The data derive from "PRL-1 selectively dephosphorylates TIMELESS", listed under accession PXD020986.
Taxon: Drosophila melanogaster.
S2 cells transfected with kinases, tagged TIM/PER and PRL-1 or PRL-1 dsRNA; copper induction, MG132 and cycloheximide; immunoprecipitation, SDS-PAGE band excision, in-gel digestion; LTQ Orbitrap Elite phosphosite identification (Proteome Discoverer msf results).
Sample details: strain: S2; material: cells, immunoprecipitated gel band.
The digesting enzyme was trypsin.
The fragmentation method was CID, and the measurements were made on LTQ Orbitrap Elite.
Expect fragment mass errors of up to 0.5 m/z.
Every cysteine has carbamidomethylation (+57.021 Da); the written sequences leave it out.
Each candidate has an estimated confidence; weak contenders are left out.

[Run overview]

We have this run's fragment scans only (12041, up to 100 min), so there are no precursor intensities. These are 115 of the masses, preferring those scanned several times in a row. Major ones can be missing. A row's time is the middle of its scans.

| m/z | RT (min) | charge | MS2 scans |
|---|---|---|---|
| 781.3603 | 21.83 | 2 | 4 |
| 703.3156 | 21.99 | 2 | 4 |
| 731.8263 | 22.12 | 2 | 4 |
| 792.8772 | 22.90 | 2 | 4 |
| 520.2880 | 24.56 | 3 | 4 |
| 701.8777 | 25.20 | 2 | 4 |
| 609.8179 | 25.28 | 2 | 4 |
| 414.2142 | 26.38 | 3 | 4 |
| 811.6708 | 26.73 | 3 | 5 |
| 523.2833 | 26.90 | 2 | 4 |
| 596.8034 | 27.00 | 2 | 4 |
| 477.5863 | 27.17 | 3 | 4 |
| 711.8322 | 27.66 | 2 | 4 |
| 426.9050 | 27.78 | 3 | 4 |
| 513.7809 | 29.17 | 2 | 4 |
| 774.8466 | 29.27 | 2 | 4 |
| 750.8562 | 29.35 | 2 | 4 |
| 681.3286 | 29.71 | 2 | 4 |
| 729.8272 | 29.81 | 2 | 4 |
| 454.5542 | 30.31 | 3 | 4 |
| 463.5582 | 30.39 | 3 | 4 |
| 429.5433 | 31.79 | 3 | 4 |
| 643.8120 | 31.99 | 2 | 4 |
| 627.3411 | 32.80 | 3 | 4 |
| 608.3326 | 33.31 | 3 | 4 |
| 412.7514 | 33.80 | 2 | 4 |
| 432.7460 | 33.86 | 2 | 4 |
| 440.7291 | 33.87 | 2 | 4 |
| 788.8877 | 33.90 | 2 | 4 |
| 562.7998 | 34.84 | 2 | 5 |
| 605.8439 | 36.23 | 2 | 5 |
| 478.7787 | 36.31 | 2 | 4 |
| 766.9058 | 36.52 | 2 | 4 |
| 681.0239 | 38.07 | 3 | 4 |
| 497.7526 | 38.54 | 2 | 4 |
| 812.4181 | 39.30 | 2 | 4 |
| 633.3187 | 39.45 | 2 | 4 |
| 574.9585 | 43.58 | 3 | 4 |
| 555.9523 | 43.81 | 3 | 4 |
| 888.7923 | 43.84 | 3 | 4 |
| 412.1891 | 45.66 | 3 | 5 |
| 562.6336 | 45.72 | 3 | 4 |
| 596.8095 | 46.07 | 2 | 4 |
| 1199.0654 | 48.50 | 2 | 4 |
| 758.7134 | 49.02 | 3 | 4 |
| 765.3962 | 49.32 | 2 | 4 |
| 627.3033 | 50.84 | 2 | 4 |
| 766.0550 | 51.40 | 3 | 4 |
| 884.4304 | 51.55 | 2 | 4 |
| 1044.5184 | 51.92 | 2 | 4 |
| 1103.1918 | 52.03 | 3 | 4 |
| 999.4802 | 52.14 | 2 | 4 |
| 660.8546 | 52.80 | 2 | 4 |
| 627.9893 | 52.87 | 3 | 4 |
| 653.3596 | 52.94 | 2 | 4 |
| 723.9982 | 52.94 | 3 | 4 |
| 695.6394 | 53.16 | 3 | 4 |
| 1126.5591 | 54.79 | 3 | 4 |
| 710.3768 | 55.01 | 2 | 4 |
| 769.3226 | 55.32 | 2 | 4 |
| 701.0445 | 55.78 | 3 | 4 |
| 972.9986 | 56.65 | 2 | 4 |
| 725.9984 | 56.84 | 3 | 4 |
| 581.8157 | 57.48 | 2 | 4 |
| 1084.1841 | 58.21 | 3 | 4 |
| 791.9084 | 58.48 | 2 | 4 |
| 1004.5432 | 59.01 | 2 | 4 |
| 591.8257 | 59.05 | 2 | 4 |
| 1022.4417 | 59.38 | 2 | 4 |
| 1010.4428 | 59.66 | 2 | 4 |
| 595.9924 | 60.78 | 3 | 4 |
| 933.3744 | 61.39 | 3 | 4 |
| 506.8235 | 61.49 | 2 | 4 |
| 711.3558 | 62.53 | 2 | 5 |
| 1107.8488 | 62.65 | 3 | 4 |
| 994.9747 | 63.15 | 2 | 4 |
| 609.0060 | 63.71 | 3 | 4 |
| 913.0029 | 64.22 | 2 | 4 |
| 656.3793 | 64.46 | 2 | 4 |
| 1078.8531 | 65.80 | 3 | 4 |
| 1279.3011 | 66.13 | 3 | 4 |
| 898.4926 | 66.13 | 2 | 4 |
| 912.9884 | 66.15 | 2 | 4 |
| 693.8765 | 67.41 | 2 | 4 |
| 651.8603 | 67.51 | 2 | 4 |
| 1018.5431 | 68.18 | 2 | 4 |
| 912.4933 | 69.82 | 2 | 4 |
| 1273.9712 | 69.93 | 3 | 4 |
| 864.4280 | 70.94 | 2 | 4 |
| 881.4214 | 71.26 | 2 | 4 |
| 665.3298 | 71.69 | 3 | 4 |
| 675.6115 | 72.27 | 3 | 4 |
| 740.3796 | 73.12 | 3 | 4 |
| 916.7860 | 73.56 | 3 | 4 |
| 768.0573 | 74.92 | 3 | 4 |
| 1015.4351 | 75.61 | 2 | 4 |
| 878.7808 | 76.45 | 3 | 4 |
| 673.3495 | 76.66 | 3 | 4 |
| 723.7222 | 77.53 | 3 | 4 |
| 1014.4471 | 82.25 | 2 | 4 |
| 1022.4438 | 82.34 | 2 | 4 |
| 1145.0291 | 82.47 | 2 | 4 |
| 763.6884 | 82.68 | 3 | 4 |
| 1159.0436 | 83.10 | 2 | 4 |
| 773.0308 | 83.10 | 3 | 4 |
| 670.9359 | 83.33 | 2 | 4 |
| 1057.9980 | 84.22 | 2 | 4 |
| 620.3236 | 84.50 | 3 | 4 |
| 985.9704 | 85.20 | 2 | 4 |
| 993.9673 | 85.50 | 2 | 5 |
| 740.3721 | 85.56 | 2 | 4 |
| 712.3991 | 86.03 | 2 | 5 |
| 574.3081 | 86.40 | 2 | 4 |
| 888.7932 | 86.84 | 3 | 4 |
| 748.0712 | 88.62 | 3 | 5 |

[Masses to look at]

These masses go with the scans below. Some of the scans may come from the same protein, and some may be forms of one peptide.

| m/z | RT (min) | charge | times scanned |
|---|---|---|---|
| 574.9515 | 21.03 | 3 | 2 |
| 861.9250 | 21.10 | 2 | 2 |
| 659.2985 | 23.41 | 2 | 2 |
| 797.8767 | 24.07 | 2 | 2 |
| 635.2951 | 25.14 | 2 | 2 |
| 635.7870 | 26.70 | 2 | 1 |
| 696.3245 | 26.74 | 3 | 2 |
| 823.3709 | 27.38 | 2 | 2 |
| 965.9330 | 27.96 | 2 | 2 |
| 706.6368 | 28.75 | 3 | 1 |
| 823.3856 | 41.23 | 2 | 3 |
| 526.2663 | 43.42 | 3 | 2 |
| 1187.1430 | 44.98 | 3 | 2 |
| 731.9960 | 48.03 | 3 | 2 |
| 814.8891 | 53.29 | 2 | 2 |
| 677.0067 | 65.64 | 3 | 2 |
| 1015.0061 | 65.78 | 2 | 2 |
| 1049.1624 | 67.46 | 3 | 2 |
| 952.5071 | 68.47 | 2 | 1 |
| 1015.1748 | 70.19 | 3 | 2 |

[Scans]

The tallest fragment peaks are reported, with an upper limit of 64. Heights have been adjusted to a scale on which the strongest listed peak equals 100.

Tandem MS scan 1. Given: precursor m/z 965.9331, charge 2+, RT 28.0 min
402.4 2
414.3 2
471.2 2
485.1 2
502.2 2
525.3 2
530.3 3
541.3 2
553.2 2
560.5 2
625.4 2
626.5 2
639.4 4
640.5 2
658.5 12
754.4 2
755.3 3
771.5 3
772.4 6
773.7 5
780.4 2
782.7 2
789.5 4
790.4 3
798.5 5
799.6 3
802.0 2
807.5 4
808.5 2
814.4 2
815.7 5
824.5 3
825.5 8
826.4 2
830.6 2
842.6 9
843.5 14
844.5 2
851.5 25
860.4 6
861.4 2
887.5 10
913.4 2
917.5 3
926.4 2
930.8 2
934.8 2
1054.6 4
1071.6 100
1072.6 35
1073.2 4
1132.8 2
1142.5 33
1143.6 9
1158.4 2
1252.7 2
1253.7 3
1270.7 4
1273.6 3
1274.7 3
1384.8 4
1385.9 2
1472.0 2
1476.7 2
Explained peaks: 402.4 = y(3), 530.3 = y(4), 658.5 = y(5), 830.6 = y(7), 887.5 = y(8), 1071.6 = y(10), 1142.5 = y(11), 1270.7 = y(12), 1384.8 = y(13), 815.7 = y(16)(2+), 789.5 = b(7), 860.4 = b(8), 1273.6 = b(13), 1054.6 = y(10)-17, 1253.7 = y(12)-17, 771.5 = b(7)-18, 772.4 = b(7)-17, 842.6 = b(8)-18, 843.5 = b(8)-17, 844.5 = b(8)-17 M+1, 861.4 = b(8) M+1, 1072.6 = y(10) M+1, 1143.6 = y(11) M+1, 1274.7 = b(13) M+1, 1385.9 = y(13) M+1
Proposed peptide: WDGTSNQAPSGGDQQLNR (99%)

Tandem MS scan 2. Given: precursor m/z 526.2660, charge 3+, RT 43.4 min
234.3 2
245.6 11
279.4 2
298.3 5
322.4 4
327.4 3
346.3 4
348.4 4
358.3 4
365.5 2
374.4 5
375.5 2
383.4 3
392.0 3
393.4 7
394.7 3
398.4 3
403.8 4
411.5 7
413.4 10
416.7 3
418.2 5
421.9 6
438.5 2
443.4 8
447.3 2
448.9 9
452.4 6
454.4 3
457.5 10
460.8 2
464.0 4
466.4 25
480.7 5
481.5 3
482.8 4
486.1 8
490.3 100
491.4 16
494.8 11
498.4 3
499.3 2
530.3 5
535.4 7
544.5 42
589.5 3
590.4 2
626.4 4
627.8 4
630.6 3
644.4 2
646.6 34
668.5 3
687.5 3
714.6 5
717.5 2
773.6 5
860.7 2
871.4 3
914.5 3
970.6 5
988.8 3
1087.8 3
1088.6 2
Explained peaks: 322.4 = y(2), 393.4 = y(3), 490.3 = y(4), 245.6 = y(4)(2+), 646.6 = y(6), 717.5 = y(7), 644.4 = b(5), 773.6 = b(6), 466.4 = b(8)(2+), 494.8 = b(9)(2+), 1087.8 = b(10), 544.5 = b(10)(2+), 626.4 = b(5)-18, 457.5 = b(8)-18(2+), 491.4 = y(4) M+1, 1088.6 = b(10) M+1
Proposed peptide: ENRPFESAGVPAFR (99%)

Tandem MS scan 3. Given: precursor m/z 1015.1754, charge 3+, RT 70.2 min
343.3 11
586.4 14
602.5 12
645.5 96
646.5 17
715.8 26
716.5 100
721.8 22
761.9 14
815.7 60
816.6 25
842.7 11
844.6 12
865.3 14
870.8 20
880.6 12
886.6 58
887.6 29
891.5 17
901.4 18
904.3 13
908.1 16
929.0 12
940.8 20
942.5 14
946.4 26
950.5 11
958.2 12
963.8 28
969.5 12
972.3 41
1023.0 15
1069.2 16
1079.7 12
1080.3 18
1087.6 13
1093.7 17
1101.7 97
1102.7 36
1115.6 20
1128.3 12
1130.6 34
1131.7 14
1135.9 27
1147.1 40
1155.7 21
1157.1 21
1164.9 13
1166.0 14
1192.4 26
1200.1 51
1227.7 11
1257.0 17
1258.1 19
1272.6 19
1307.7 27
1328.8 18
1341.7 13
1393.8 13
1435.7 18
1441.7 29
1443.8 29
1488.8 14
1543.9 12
Explained peaks: 645.5 = y(5), 716.5 = y(6), 815.7 = y(7), 886.6 = y(8), 1101.7 = y(10), 1328.8 = y(12), 1135.9 = y(20)(2+), 1130.6 = b(11), 1227.7 = b(12), 1341.7 = b(13), 1488.8 = b(14), 972.3 = b(18)(2+), 1164.9 = b(22)(2+), 1200.1 = b(23)(2+), 1155.7 = b(22)-18(2+), 646.5 = y(5) M+1, 816.6 = y(7) M+1, 1102.7 = y(10) M+1, 1131.7 = b(11) M+1
Proposed peptide: GDESLSNALKDPNFINNLSQAVANVQER (99%)

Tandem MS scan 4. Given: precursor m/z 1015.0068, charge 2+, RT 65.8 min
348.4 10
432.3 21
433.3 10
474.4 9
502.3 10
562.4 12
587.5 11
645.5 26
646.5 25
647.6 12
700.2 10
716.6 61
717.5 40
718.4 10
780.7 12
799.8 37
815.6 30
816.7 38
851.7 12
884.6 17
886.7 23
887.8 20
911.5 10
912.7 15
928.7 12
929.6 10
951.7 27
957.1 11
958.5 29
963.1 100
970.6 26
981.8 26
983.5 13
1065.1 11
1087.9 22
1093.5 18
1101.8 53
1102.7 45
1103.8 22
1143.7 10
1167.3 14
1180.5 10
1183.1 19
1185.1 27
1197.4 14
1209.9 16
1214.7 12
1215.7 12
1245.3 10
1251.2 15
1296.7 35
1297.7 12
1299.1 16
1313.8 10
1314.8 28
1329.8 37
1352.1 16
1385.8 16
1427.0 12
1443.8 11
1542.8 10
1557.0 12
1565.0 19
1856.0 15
Relative to scan 3, this peptide measures about 1014.51 Da lighter. The peaks in common include scan 3's y(5), y(6), y(8) and y(10). Moved by the same mass: that scan's b(14) to 474.4 (b(4) here).
Explained peaks: 432.3 = y(3), 645.5 = y(5), 716.6 = y(6), 886.7 = y(8), 1101.8 = y(10), 474.4 = b(4), 587.5 = b(5), 928.7 = b(8), 1143.7 = b(10), 1313.8 = b(12), 911.5 = b(8)-17, 1296.7 = b(12)-17, 815.6 = y(7) or b(7), 1214.7 = b(11) or y(11), 1102.7 = y(10) M+1, 1297.7 = b(12)-17 M+1
Proposed peptide: DPNFINNLSQAVANVQER (99%)

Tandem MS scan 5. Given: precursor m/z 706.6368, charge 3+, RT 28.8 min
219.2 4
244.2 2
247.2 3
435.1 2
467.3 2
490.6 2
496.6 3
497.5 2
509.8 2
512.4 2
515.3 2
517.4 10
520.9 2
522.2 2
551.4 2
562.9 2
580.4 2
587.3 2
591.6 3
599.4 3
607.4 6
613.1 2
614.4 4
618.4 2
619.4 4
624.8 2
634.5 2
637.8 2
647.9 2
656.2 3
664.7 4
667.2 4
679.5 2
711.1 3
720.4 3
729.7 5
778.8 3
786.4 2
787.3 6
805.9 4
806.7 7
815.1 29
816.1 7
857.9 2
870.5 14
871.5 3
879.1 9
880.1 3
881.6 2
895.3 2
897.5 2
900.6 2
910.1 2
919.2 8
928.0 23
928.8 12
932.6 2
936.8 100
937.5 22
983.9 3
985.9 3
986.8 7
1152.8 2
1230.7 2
Explained peaks: 517.4 = y(5), 664.7 = y(6), 932.6 = y(9), 607.4 = y(12)(2+), 815.1 = y(16)(2+), 879.1 = y(17)(2+), 936.8 = y(18)(2+), 247.2 = b(2)
Proposed peptide: FVDQGDQDHGSGPNFGNGNR (99%)

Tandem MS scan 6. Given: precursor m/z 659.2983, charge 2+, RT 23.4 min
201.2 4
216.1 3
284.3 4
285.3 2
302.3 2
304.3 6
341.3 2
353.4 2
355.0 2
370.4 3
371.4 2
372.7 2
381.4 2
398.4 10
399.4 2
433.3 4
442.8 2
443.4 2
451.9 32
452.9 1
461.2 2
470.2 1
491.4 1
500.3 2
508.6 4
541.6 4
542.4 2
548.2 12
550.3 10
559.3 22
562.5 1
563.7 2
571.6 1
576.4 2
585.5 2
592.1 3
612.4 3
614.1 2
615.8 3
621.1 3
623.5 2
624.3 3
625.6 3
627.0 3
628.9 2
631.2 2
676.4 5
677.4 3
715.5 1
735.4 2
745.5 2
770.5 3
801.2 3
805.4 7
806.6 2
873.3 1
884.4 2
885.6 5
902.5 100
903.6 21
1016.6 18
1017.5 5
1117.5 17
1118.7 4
Explained peaks: 304.3 = y(2), 433.3 = y(3), 548.2 = y(4), 676.4 = y(5), 805.4 = y(6), 902.5 = y(7), 451.9 = y(7)(2+), 1016.6 = y(8), 1117.5 = y(9), 559.3 = y(9)(2+), 201.2 = b(2), 302.3 = b(3), 770.5 = b(7), 884.4 = y(7)-18, 550.3 = y(9)-18(2+), 284.3 = b(3)-18, 398.4 = b(4)-18, 624.3 = b(6)-18, 677.4 = y(5) M+1, 806.6 = y(6) M+1, 903.6 = y(7) M+1, 1017.5 = y(8) M+1, 1118.7 = y(9) M+1
Proposed peptide: SITNPEQDEER (99%)

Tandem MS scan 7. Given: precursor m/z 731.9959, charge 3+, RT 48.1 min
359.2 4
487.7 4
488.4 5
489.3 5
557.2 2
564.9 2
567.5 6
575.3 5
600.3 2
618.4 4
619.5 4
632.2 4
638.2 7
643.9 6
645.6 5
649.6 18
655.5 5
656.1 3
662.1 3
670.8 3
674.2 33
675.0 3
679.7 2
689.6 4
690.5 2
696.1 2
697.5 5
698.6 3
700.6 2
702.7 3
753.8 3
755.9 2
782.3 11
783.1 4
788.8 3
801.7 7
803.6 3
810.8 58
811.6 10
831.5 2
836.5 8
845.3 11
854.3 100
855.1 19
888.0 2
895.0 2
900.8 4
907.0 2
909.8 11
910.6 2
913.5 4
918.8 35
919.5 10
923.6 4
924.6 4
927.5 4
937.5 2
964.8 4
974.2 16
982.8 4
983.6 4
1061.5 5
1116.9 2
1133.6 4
Explained peaks: 489.3 = y(3), 618.4 = y(4), 836.5 = y(6), 923.6 = y(7), 1133.6 = y(9), 567.5 = y(9)(2+), 645.6 = y(10)(2+), 674.2 = y(11)(2+), 782.3 = y(13)(2+), 810.8 = y(14)(2+), 854.3 = y(15)(2+), 918.8 = y(16)(2+), 359.2 = b(3), 575.3 = b(5), 632.2 = b(6), 1061.5 = b(10), 600.3 = y(4)-18, 974.2 = y(17)-17(2+)
Proposed peptide: DDQESGTDGRPLSFAEWQR (99%)

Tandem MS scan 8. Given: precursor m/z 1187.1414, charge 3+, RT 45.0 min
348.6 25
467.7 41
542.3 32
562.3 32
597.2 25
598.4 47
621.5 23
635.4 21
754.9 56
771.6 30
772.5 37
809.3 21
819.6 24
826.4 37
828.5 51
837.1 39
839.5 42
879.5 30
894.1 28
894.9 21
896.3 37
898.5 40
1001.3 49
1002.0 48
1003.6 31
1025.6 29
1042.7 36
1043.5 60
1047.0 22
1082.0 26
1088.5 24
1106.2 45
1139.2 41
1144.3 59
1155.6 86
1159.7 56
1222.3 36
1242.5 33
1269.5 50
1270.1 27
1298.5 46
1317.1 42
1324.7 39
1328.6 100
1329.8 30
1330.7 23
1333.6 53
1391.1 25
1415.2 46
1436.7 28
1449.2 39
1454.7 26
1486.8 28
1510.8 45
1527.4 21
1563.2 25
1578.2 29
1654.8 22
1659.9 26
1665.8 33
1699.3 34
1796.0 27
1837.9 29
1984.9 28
Explained peaks: 635.4 = y(7), 839.5 = y(9), 896.3 = y(10), 1043.5 = y(11), 1328.6 = y(15), 1486.8 = y(17), 772.5 = y(18)(2+), 894.1 = y(20)(2+), 1001.3 = y(22)(2+), 1269.5 = y(27)(2+), 542.3 = b(5), 1025.6 = y(11)-18, 1654.8 = y(19)-17, 1984.9 = y(22)-17, 1329.8 = y(15) M+1
Proposed peptide: NPQSDFGNYGNSYNSQDQGSAGGGNFGGFGDDSGGK (90%)

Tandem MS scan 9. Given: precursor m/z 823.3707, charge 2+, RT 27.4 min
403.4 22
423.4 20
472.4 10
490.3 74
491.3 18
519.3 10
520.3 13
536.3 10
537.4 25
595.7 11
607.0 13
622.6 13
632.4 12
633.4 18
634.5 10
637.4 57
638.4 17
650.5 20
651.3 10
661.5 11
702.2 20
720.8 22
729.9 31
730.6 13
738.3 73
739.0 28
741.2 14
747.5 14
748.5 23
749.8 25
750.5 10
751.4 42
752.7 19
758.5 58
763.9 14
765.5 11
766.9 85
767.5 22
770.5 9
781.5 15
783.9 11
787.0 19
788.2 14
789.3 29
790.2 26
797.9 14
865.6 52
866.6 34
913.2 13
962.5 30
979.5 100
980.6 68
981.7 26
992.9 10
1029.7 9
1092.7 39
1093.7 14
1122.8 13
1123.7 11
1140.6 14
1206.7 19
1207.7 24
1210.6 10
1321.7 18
Explained peaks: 403.4 = y(3), 490.3 = y(4), 637.4 = y(5), 751.4 = y(6), 865.6 = y(7), 979.5 = y(8), 1092.7 = y(9), 1206.7 = y(10), 738.3 = y(13)(2+), 781.5 = b(9), 962.5 = y(8)-17, 536.3 = b(7)-18, 650.5 = b(8)-17, 491.3 = y(4) M+1, 638.4 = y(5) M+1, 651.3 = b(8)-17 M+1, 866.6 = y(7) M+1, 980.6 = y(8) M+1, 1093.7 = y(9) M+1
Proposed peptide: GGGPGNNINNNFSNNR (99%)

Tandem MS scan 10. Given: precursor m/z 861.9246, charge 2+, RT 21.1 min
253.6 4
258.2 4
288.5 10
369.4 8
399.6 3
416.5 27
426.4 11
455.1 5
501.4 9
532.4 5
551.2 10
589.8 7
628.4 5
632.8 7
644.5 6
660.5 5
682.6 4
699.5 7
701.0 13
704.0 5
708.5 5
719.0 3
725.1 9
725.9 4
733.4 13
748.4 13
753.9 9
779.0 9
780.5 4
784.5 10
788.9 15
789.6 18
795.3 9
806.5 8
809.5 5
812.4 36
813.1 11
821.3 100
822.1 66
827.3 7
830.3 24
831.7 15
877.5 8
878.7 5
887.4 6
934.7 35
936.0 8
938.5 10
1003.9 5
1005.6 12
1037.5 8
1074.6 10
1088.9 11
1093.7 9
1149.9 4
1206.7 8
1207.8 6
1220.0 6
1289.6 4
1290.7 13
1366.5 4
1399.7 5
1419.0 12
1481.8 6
Explained peaks: 416.5 = y(3), 733.4 = y(6), 877.5 = y(8), 934.7 = y(9), 1005.6 = y(10), 1149.9 = y(12), 1206.7 = y(13), 1481.8 = y(15), 789.6 = b(8), 1074.6 = b(12)-17, 1289.6 = b(14)-18, 1290.7 = b(14)-17, 788.9 = b(16)(2+) or y(16)-18(2+), 878.7 = y(8) M+1, 1207.8 = y(13) M+1
Proposed peptide: QLQM[+15.9949]GGSAGGSTTDIRK (99%)

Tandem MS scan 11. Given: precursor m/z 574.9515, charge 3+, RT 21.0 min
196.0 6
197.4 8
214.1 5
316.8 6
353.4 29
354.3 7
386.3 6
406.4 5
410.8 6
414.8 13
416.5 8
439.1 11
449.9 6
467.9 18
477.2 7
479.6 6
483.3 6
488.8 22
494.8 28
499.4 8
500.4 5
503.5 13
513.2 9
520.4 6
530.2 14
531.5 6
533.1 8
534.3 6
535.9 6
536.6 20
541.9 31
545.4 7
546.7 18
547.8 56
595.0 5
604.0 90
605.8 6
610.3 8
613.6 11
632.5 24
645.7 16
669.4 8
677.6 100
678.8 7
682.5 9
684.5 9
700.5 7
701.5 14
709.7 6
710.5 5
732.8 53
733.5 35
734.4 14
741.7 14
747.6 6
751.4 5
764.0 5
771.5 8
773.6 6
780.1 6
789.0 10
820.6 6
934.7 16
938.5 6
Same neutral mass as scan 10, in a different charge state and at about the same time. The peaks in common include scan 10's y(3), y(6) and y(9).
Explained peaks: 416.5 = y(3), 531.5 = y(4), 632.5 = y(5), 733.5 = y(6), 820.6 = y(7), 934.7 = y(9), 467.9 = y(9)(2+), 503.5 = y(10)(2+), 604.0 = y(13)(2+), 677.6 = y(14)(2+), 741.7 = y(15)(2+), 353.4 = b(3)-17, 700.5 = b(7)-18, 701.5 = b(7)-17, 771.5 = b(8)-18, 414.8 = b(9)-18(2+), 789.0 = b(16)(2+) or y(16)-18(2+), 354.3 = b(3)-17 M+1, 734.4 = y(6) M+1
Proposed peptide: QLQM[+15.9949]GGSAGGSTTDIRK (99%)

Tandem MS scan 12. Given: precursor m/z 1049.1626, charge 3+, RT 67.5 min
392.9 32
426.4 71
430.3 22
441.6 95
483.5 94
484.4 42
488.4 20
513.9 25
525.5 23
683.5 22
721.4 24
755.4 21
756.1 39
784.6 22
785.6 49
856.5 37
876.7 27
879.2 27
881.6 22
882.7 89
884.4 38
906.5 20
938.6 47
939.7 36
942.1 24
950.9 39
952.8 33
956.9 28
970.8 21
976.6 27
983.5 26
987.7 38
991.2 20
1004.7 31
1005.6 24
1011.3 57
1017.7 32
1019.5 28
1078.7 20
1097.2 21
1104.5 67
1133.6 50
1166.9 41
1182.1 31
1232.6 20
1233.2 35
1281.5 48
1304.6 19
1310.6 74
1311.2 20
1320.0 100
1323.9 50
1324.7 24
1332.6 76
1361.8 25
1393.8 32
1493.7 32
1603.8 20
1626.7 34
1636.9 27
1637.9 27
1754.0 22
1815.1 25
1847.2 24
Explained peaks: 426.4 = y(4), 483.5 = y(5), 784.6 = y(8), 392.9 = y(8)(2+), 881.6 = y(9), 441.6 = y(9)(2+), 938.6 = y(10), 1166.9 = y(12), 1281.5 = y(13), 755.4 = y(15)(2+), 1004.7 = b(9), 1636.9 = b(15), 1104.5 = b(20)(2+), 1332.6 = b(25)(2+), 976.6 = a(9), 876.7 = b(16)(2+) or y(17)-18(2+), 484.4 = y(5) M+1, 939.7 = y(10) M+1, 1005.6 = b(9) M+1, 1637.9 = b(15) M+1
Proposed peptide: FDVFGPNQVSGNNFIDLDNNGPPGFGPPGR (90%)

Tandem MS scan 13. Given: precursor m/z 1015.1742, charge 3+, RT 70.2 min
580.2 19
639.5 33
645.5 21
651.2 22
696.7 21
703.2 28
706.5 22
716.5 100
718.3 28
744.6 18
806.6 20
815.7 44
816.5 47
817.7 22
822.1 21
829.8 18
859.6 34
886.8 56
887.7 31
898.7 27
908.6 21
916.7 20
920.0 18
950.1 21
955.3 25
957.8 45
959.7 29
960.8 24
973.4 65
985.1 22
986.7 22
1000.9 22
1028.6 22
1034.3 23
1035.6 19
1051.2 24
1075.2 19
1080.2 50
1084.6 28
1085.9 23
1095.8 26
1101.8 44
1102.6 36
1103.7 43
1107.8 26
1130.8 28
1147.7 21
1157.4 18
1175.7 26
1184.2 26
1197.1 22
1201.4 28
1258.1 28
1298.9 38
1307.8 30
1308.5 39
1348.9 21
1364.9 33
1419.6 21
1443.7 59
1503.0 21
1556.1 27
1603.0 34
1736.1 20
Same precursor as scan 3 and at about the same time. The peaks in common include that scan's b(11), y(5), y(6), y(7), y(8) and y(10).
Explained peaks: 645.5 = y(5), 716.5 = y(6), 815.7 = y(7), 886.8 = y(8), 1101.8 = y(10), 1556.1 = y(14), 957.8 = y(17)(2+), 1130.8 = b(11), 1102.6 = y(10) M+1
Proposed peptide: GDESLSNALKDPNFINNLSQAVANVQER (90%)

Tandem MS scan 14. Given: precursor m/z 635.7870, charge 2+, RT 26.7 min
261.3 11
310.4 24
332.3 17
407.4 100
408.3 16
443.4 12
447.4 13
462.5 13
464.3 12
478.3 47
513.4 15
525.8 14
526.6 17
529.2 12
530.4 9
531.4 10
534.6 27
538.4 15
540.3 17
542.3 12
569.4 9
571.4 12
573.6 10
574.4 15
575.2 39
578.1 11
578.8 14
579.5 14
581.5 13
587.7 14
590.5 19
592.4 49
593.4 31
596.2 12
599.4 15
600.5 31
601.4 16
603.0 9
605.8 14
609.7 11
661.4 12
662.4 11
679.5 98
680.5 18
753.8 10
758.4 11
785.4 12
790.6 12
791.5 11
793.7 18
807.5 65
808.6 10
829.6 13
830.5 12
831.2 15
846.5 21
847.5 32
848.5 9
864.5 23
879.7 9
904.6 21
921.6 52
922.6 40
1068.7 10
Explained peaks: 310.4 = y(2), 407.4 = y(3), 478.3 = y(4), 679.5 = y(6), 807.5 = y(7), 921.6 = y(8), 1068.7 = y(9), 464.3 = b(4), 864.5 = b(8), 332.3 = b(3)-18, 447.4 = b(4)-17, 846.5 = b(8)-18, 847.5 = b(8)-17, 592.4 = y(5) or b(5), 661.4 = b(6)-18 or y(6)-18, 408.3 = y(3) M+1, 680.5 = y(6) M+1, 808.6 = y(7) M+1, 848.5 = b(8)-17 M+1
Proposed peptide: N[+0.9840]SFNQSNAPYK (95%)

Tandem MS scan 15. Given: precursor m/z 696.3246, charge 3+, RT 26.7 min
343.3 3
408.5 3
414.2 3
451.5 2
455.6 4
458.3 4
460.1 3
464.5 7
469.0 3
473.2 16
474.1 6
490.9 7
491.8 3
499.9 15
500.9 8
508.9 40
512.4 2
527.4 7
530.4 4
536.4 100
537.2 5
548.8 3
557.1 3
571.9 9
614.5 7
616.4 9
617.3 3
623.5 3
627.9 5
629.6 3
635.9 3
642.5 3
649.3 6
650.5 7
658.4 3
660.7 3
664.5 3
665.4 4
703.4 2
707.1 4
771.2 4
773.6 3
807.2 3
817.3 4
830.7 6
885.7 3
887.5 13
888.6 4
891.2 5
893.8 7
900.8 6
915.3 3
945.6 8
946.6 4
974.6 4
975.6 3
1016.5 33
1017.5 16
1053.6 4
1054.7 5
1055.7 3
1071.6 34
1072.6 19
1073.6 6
Relative to scan 1, this peptide measures about 156.10 Da heavier. The peaks in common include that scan's y(4), y(8) and y(10). Moved by the same mass: scan 1's b(7) to 945.6 (b(8) here), b(8) to 1016.5 (b(9) here).
Explained peaks: 530.4 = y(4), 773.6 = y(6), 887.5 = y(8), 974.6 = y(9), 1071.6 = y(10), 536.4 = y(10)(2+), 571.9 = y(11)(2+), 635.9 = y(12)(2+), 343.3 = b(2), 458.3 = b(3), 616.4 = b(5), 703.4 = b(6), 945.6 = b(8), 473.2 = b(8)(2+), 1016.5 = b(9), 508.9 = b(9)(2+), 512.4 = y(4)-18, 499.9 = b(9)-18(2+), 617.3 = b(5) M+1, 888.6 = y(8) M+1, 946.6 = b(8) M+1, 975.6 = y(9) M+1, 1017.5 = b(9) M+1, 1072.6 = y(10) M+1
Proposed peptide: RWDGTSNQAPSGGDQQLNR (99%)

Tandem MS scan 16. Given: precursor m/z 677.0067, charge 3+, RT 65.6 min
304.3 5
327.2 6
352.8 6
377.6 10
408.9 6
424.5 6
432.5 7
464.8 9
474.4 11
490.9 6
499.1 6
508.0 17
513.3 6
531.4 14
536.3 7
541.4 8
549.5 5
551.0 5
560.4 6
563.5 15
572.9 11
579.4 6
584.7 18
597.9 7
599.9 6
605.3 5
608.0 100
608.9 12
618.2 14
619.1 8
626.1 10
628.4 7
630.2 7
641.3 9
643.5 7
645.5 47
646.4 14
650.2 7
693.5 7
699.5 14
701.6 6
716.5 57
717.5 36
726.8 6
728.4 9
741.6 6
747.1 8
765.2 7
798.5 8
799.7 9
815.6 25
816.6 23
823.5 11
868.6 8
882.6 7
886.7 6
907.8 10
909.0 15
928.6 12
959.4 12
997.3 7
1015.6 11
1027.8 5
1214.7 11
The same neutral mass as scan 4, at another charge and at about the same time. Shared peaks include scan 4's b(4), b(8), y(3), y(5), y(6) and y(8).
Explained peaks: 304.3 = y(2), 432.5 = y(3), 531.4 = y(4), 645.5 = y(5), 716.5 = y(6), 815.6 = y(7), 886.7 = y(8), 508.0 = y(9)(2+), 909.0 = y(16)(2+), 327.2 = b(3), 474.4 = b(4), 701.6 = b(6), 928.6 = b(8), 464.8 = b(8)(2+), 1015.6 = b(9), 799.7 = b(15)(2+), 628.4 = y(5)-17, 699.5 = y(6)-17, 868.6 = y(8)-18, 563.5 = b(10)-18(2+), 608.0 = y(11)(2+) or b(11)(2+), 798.5 = y(7)-17 or b(7)-17, 1214.7 = b(11) or y(11), 646.4 = y(5) M+1
Proposed peptide: DPNFINNLSQAVANVQER (99%)

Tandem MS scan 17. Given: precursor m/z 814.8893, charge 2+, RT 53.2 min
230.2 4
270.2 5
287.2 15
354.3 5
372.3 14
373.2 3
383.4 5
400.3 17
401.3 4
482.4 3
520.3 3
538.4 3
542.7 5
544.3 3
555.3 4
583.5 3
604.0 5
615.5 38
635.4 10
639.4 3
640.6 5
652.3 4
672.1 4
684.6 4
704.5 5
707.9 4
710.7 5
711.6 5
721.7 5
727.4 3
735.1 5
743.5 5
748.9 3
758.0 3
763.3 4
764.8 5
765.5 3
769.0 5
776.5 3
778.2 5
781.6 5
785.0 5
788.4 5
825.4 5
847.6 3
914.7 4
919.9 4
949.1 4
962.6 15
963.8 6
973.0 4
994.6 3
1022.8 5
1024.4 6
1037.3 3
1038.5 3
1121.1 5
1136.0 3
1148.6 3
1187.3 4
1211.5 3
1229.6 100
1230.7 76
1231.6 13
Explained peaks: 520.3 = y(5), 635.4 = y(6), 847.6 = y(8), 962.6 = y(9), 538.4 = y(10)(2+), 1229.6 = y(12), 615.5 = y(12)(2+), 758.0 = y(15)(2+), 230.2 = b(2), 287.2 = b(3), 400.3 = b(4), 994.6 = b(10), 270.2 = b(3)-17, 383.4 = b(4)-17, 372.3 = a(4), 639.4 = a(7), 401.3 = b(4) M+1, 963.8 = y(9) M+1, 1230.7 = y(12) M+1
Proposed peptide: NDGIPGLDLVDDGSNK (99%)

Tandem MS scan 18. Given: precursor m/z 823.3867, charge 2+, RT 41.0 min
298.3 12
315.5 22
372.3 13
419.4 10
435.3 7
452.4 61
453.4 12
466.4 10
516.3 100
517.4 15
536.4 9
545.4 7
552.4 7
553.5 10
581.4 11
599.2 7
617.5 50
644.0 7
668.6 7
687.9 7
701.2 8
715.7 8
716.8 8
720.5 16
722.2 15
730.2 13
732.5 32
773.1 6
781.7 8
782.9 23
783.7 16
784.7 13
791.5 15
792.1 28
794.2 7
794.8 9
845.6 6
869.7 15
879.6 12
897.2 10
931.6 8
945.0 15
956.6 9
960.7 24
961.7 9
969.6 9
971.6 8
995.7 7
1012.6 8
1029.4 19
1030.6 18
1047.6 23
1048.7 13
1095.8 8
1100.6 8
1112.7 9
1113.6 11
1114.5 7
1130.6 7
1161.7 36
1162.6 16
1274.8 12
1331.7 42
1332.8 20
Explained peaks: 419.4 = y(3), 516.3 = y(4), 617.5 = y(5), 732.5 = y(6), 845.6 = y(7), 960.7 = y(8), 1047.6 = y(9), 1161.7 = y(10), 1274.8 = y(11), 1331.7 = y(12), 315.5 = b(2), 372.3 = b(3), 1130.6 = b(10), 298.3 = b(2)-17, 668.6 = b(6)-18, 1012.6 = b(9)-17, 1112.7 = b(10)-18, 1113.6 = b(10)-17, 581.4 = b(5)-18 or y(10)(2+), 517.4 = y(4) M+1, 961.7 = y(8) M+1, 1048.7 = y(9) M+1, 1114.5 = b(10)-17 M+1, 1162.6 = y(10) M+1, 1332.8 = y(12) M+1
Proposed peptide: WQGINSDIDTPPM[+15.9949]R (99%)

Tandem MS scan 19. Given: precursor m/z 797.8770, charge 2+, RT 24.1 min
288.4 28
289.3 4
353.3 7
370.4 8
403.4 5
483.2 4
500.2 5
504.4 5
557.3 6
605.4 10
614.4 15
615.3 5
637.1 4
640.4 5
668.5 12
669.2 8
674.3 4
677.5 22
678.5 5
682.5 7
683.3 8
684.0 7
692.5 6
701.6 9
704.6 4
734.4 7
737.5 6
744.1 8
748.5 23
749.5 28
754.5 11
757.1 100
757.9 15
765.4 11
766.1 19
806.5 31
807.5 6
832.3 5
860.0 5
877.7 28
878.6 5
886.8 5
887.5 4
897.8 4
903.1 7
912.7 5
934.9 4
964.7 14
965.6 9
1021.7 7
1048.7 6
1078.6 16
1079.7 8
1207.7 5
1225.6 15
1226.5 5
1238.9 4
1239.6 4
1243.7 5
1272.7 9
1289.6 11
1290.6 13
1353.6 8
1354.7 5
Relative to scan 11, this peptide measures about 128.09 Da lighter. Moved by the same mass: that scan's y(3) to 288.4 (y(2) here), y(4) to 403.4 (y(3) here), y(5) to 504.4 (y(4) here), y(6) to 605.4 (y(5) here), y(7) to 692.5 (y(6) here).
Explained peaks: 288.4 = y(2), 403.4 = y(3), 504.4 = y(4), 605.4 = y(5), 692.5 = y(6), 749.5 = y(7), 806.5 = y(8), 877.7 = y(9), 964.7 = y(10), 1021.7 = y(11), 1078.6 = y(12), 1225.6 = y(13), 1353.6 = y(14), 677.5 = y(14)(2+), 370.4 = b(3), 1207.7 = y(13)-18, 668.5 = y(14)-18(2+), 353.3 = b(3)-17, 500.2 = b(4)-17, 557.3 = b(5)-17, 614.4 = b(6)-17, 1289.6 = b(14)-18, 1290.6 = b(14)-17, 615.3 = b(6)-17 M+1, 807.5 = y(8) M+1, 878.6 = y(9) M+1, 965.6 = y(10) M+1, 1079.7 = y(12) M+1, 1226.5 = y(13) M+1, 1354.7 = y(14) M+1
Proposed peptide: QLQM[+15.9949]GGSAGGSTTDIR (99%)

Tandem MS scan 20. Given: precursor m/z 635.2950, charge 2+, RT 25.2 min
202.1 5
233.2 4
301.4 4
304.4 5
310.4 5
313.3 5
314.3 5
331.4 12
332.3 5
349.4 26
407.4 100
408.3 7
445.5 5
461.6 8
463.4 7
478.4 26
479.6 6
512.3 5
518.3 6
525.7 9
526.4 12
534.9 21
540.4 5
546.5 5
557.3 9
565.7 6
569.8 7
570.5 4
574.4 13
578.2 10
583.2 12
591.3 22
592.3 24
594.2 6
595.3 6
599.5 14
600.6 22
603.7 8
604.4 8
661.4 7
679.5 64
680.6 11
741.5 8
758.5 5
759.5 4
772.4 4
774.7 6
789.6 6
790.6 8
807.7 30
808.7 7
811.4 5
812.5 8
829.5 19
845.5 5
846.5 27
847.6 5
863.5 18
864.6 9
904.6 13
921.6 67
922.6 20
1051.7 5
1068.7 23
Compared with scan 14, this peptide measures about 0.98 Da lighter. Recurring here: that scan's y(2), y(3), y(4), y(6), y(7), y(8) and y(9).
Explained peaks: 310.4 = y(2), 407.4 = y(3), 478.4 = y(4), 592.3 = y(5), 679.5 = y(6), 807.7 = y(7), 921.6 = y(8), 1068.7 = y(9), 534.9 = y(9)(2+), 202.1 = b(2), 349.4 = b(3), 463.4 = b(4), 591.3 = b(5), 863.5 = b(8), 789.6 = y(7)-18, 790.6 = y(7)-17, 904.6 = y(8)-17, 1051.7 = y(9)-17, 445.5 = b(4)-18, 845.5 = b(8)-18, 846.5 = b(8)-17, 331.4 = b(3)-18 or y(6)-18(2+), 574.4 = b(5)-17 or y(5)-18, 408.3 = y(3) M+1, 479.6 = y(4) M+1, 680.6 = y(6) M+1, 808.7 = y(7) M+1, 847.6 = b(8)-17 M+1, 864.6 = b(8) M+1, 922.6 = y(8) M+1
Proposed peptide: NSFNQSNAPYK (99%)

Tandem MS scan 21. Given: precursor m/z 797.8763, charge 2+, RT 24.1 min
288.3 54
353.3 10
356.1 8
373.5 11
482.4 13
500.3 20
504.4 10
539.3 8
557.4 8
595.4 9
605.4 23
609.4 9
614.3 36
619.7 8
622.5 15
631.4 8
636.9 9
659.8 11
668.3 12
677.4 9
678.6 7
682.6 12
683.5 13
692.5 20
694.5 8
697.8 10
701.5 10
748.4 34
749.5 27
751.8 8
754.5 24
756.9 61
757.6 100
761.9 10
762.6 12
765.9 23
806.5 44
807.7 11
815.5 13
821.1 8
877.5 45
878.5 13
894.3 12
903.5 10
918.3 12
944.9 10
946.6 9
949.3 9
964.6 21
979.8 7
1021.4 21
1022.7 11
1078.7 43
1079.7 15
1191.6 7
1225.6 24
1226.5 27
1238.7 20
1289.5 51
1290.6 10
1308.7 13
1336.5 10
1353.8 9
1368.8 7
The same precursor as scan 19 and at about the same time. Shared peaks include that scan's y(7), y(8), y(9), y(10), y(12), y(13), y(14) and y(14)(2+).
Explained peaks: 288.3 = y(2), 504.4 = y(4), 605.4 = y(5), 692.5 = y(6), 749.5 = y(7), 806.5 = y(8), 877.5 = y(9), 964.6 = y(10), 1078.7 = y(12), 1225.6 = y(13), 1353.8 = y(14), 677.4 = y(14)(2+), 631.4 = b(6), 903.5 = b(10), 353.3 = b(3)-17, 500.3 = b(4)-17, 557.4 = b(5)-17, 614.3 = b(6)-17, 701.5 = b(7)-17, 807.7 = y(8) M+1, 878.5 = y(9) M+1, 1079.7 = y(12) M+1
Proposed peptide: QLQM[+15.9949]GGSAGGSTTDIR (99%)

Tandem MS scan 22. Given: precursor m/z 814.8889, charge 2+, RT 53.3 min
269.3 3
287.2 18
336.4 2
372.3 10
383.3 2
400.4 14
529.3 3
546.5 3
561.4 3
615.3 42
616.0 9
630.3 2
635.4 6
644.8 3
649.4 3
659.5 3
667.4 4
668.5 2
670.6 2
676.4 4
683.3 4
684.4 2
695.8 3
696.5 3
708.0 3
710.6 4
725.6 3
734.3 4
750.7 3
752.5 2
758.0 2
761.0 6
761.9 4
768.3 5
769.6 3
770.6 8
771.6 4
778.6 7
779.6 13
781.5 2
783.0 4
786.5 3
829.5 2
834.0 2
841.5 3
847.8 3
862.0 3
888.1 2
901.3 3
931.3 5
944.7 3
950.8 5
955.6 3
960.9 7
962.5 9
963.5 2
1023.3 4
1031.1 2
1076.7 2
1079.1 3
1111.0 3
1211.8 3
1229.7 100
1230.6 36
The same precursor as scan 17 and at about the same time. Recurring here: that scan's b(3), b(4), y(6), y(9), y(12) and y(12)(2+).
Explained peaks: 635.4 = y(6), 734.3 = y(7), 962.5 = y(9), 1229.7 = y(12), 615.3 = y(12)(2+), 287.2 = b(3), 400.4 = b(4), 667.4 = b(7), 829.5 = y(8)-18, 1211.8 = y(12)-18, 383.3 = b(4)-17, 649.4 = b(7)-18, 372.3 = a(4), 963.5 = y(9) M+1, 1230.6 = y(12) M+1
Proposed peptide: NDGIPGLDLVDDGSNK (90%)

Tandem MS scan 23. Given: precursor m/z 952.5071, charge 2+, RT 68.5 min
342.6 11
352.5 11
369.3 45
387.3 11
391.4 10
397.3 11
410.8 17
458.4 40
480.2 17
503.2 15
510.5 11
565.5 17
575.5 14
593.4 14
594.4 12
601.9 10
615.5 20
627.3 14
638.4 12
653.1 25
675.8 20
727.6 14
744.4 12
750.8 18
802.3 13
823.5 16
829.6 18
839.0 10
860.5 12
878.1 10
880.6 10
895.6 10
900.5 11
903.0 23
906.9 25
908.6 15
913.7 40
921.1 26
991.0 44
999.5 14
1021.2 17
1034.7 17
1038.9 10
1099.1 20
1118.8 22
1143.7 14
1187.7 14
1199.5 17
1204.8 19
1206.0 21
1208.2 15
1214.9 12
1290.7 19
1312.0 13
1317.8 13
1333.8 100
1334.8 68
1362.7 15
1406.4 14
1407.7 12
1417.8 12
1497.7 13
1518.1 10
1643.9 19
Explained peaks: no ion series assigned
Proposed peptide: unidentified

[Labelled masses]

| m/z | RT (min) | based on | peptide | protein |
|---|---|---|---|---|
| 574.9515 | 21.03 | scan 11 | QLQM[+15.9949]GGSAGGSTTDIRK | ZAP3 |
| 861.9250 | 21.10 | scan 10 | QLQM[+15.9949]GGSAGGSTTDIRK | ZAP3 |
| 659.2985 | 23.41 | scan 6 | SITNPEQDEER | a variant or close relative of ZAP3 |
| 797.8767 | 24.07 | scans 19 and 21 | QLQM[+15.9949]GGSAGGSTTDIR | ZAP3 |
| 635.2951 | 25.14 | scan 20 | NSFNQSNAPYK | ZAP3 |
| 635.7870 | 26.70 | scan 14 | N[+0.9840]SFNQSNAPYK | ZAP3 |
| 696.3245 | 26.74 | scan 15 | RWDGTSNQAPSGGDQQLNR | ZAP3 |
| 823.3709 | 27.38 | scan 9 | GGGPGNNINNNFSNNR | ZAP3 |
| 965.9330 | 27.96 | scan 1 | WDGTSNQAPSGGDQQLNR | ZAP3 |
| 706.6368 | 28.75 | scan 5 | FVDQGDQDHGSGPNFGNGNR | a variant or close relative of ZAP3 |
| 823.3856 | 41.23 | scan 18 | WQGINSDIDTPPM[+15.9949]R | ZAP3 |
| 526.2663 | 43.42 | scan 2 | ENRPFESAGVPAFR | ZAP3 |
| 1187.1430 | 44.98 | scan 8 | NPQSDFGNYGNSYNSQDQGSAGGGNFGGFGDDSGGK | ZAP3 |
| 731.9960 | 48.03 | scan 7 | DDQESGTDGRPLSFAEWQR | ZAP3 |
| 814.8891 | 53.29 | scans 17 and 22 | NDGIPGLDLVDDGSNK | ZAP3 |
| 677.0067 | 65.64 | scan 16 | DPNFINNLSQAVANVQER | ZAP3 |
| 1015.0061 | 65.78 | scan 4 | DPNFINNLSQAVANVQER | ZAP3 |
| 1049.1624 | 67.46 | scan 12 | FDVFGPNQVSGNNFIDLDNNGPPGFGPPGR | ZAP3 |
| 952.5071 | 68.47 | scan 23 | not assigned | - |
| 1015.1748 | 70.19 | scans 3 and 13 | GDESLSNALKDPNFINNLSQAVANVQER | ZAP3 |

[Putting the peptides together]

- Scans 1, 2, 3, 4, 5, 6, 7, 8, 9, 10, 11, 12, 13, 14, 15, 16, 17, 18, 19, 20, 21 and 22: 16 peptides of YLP motif-containing protein 1 (ZAP3, M9NGY4) or of its close relatives.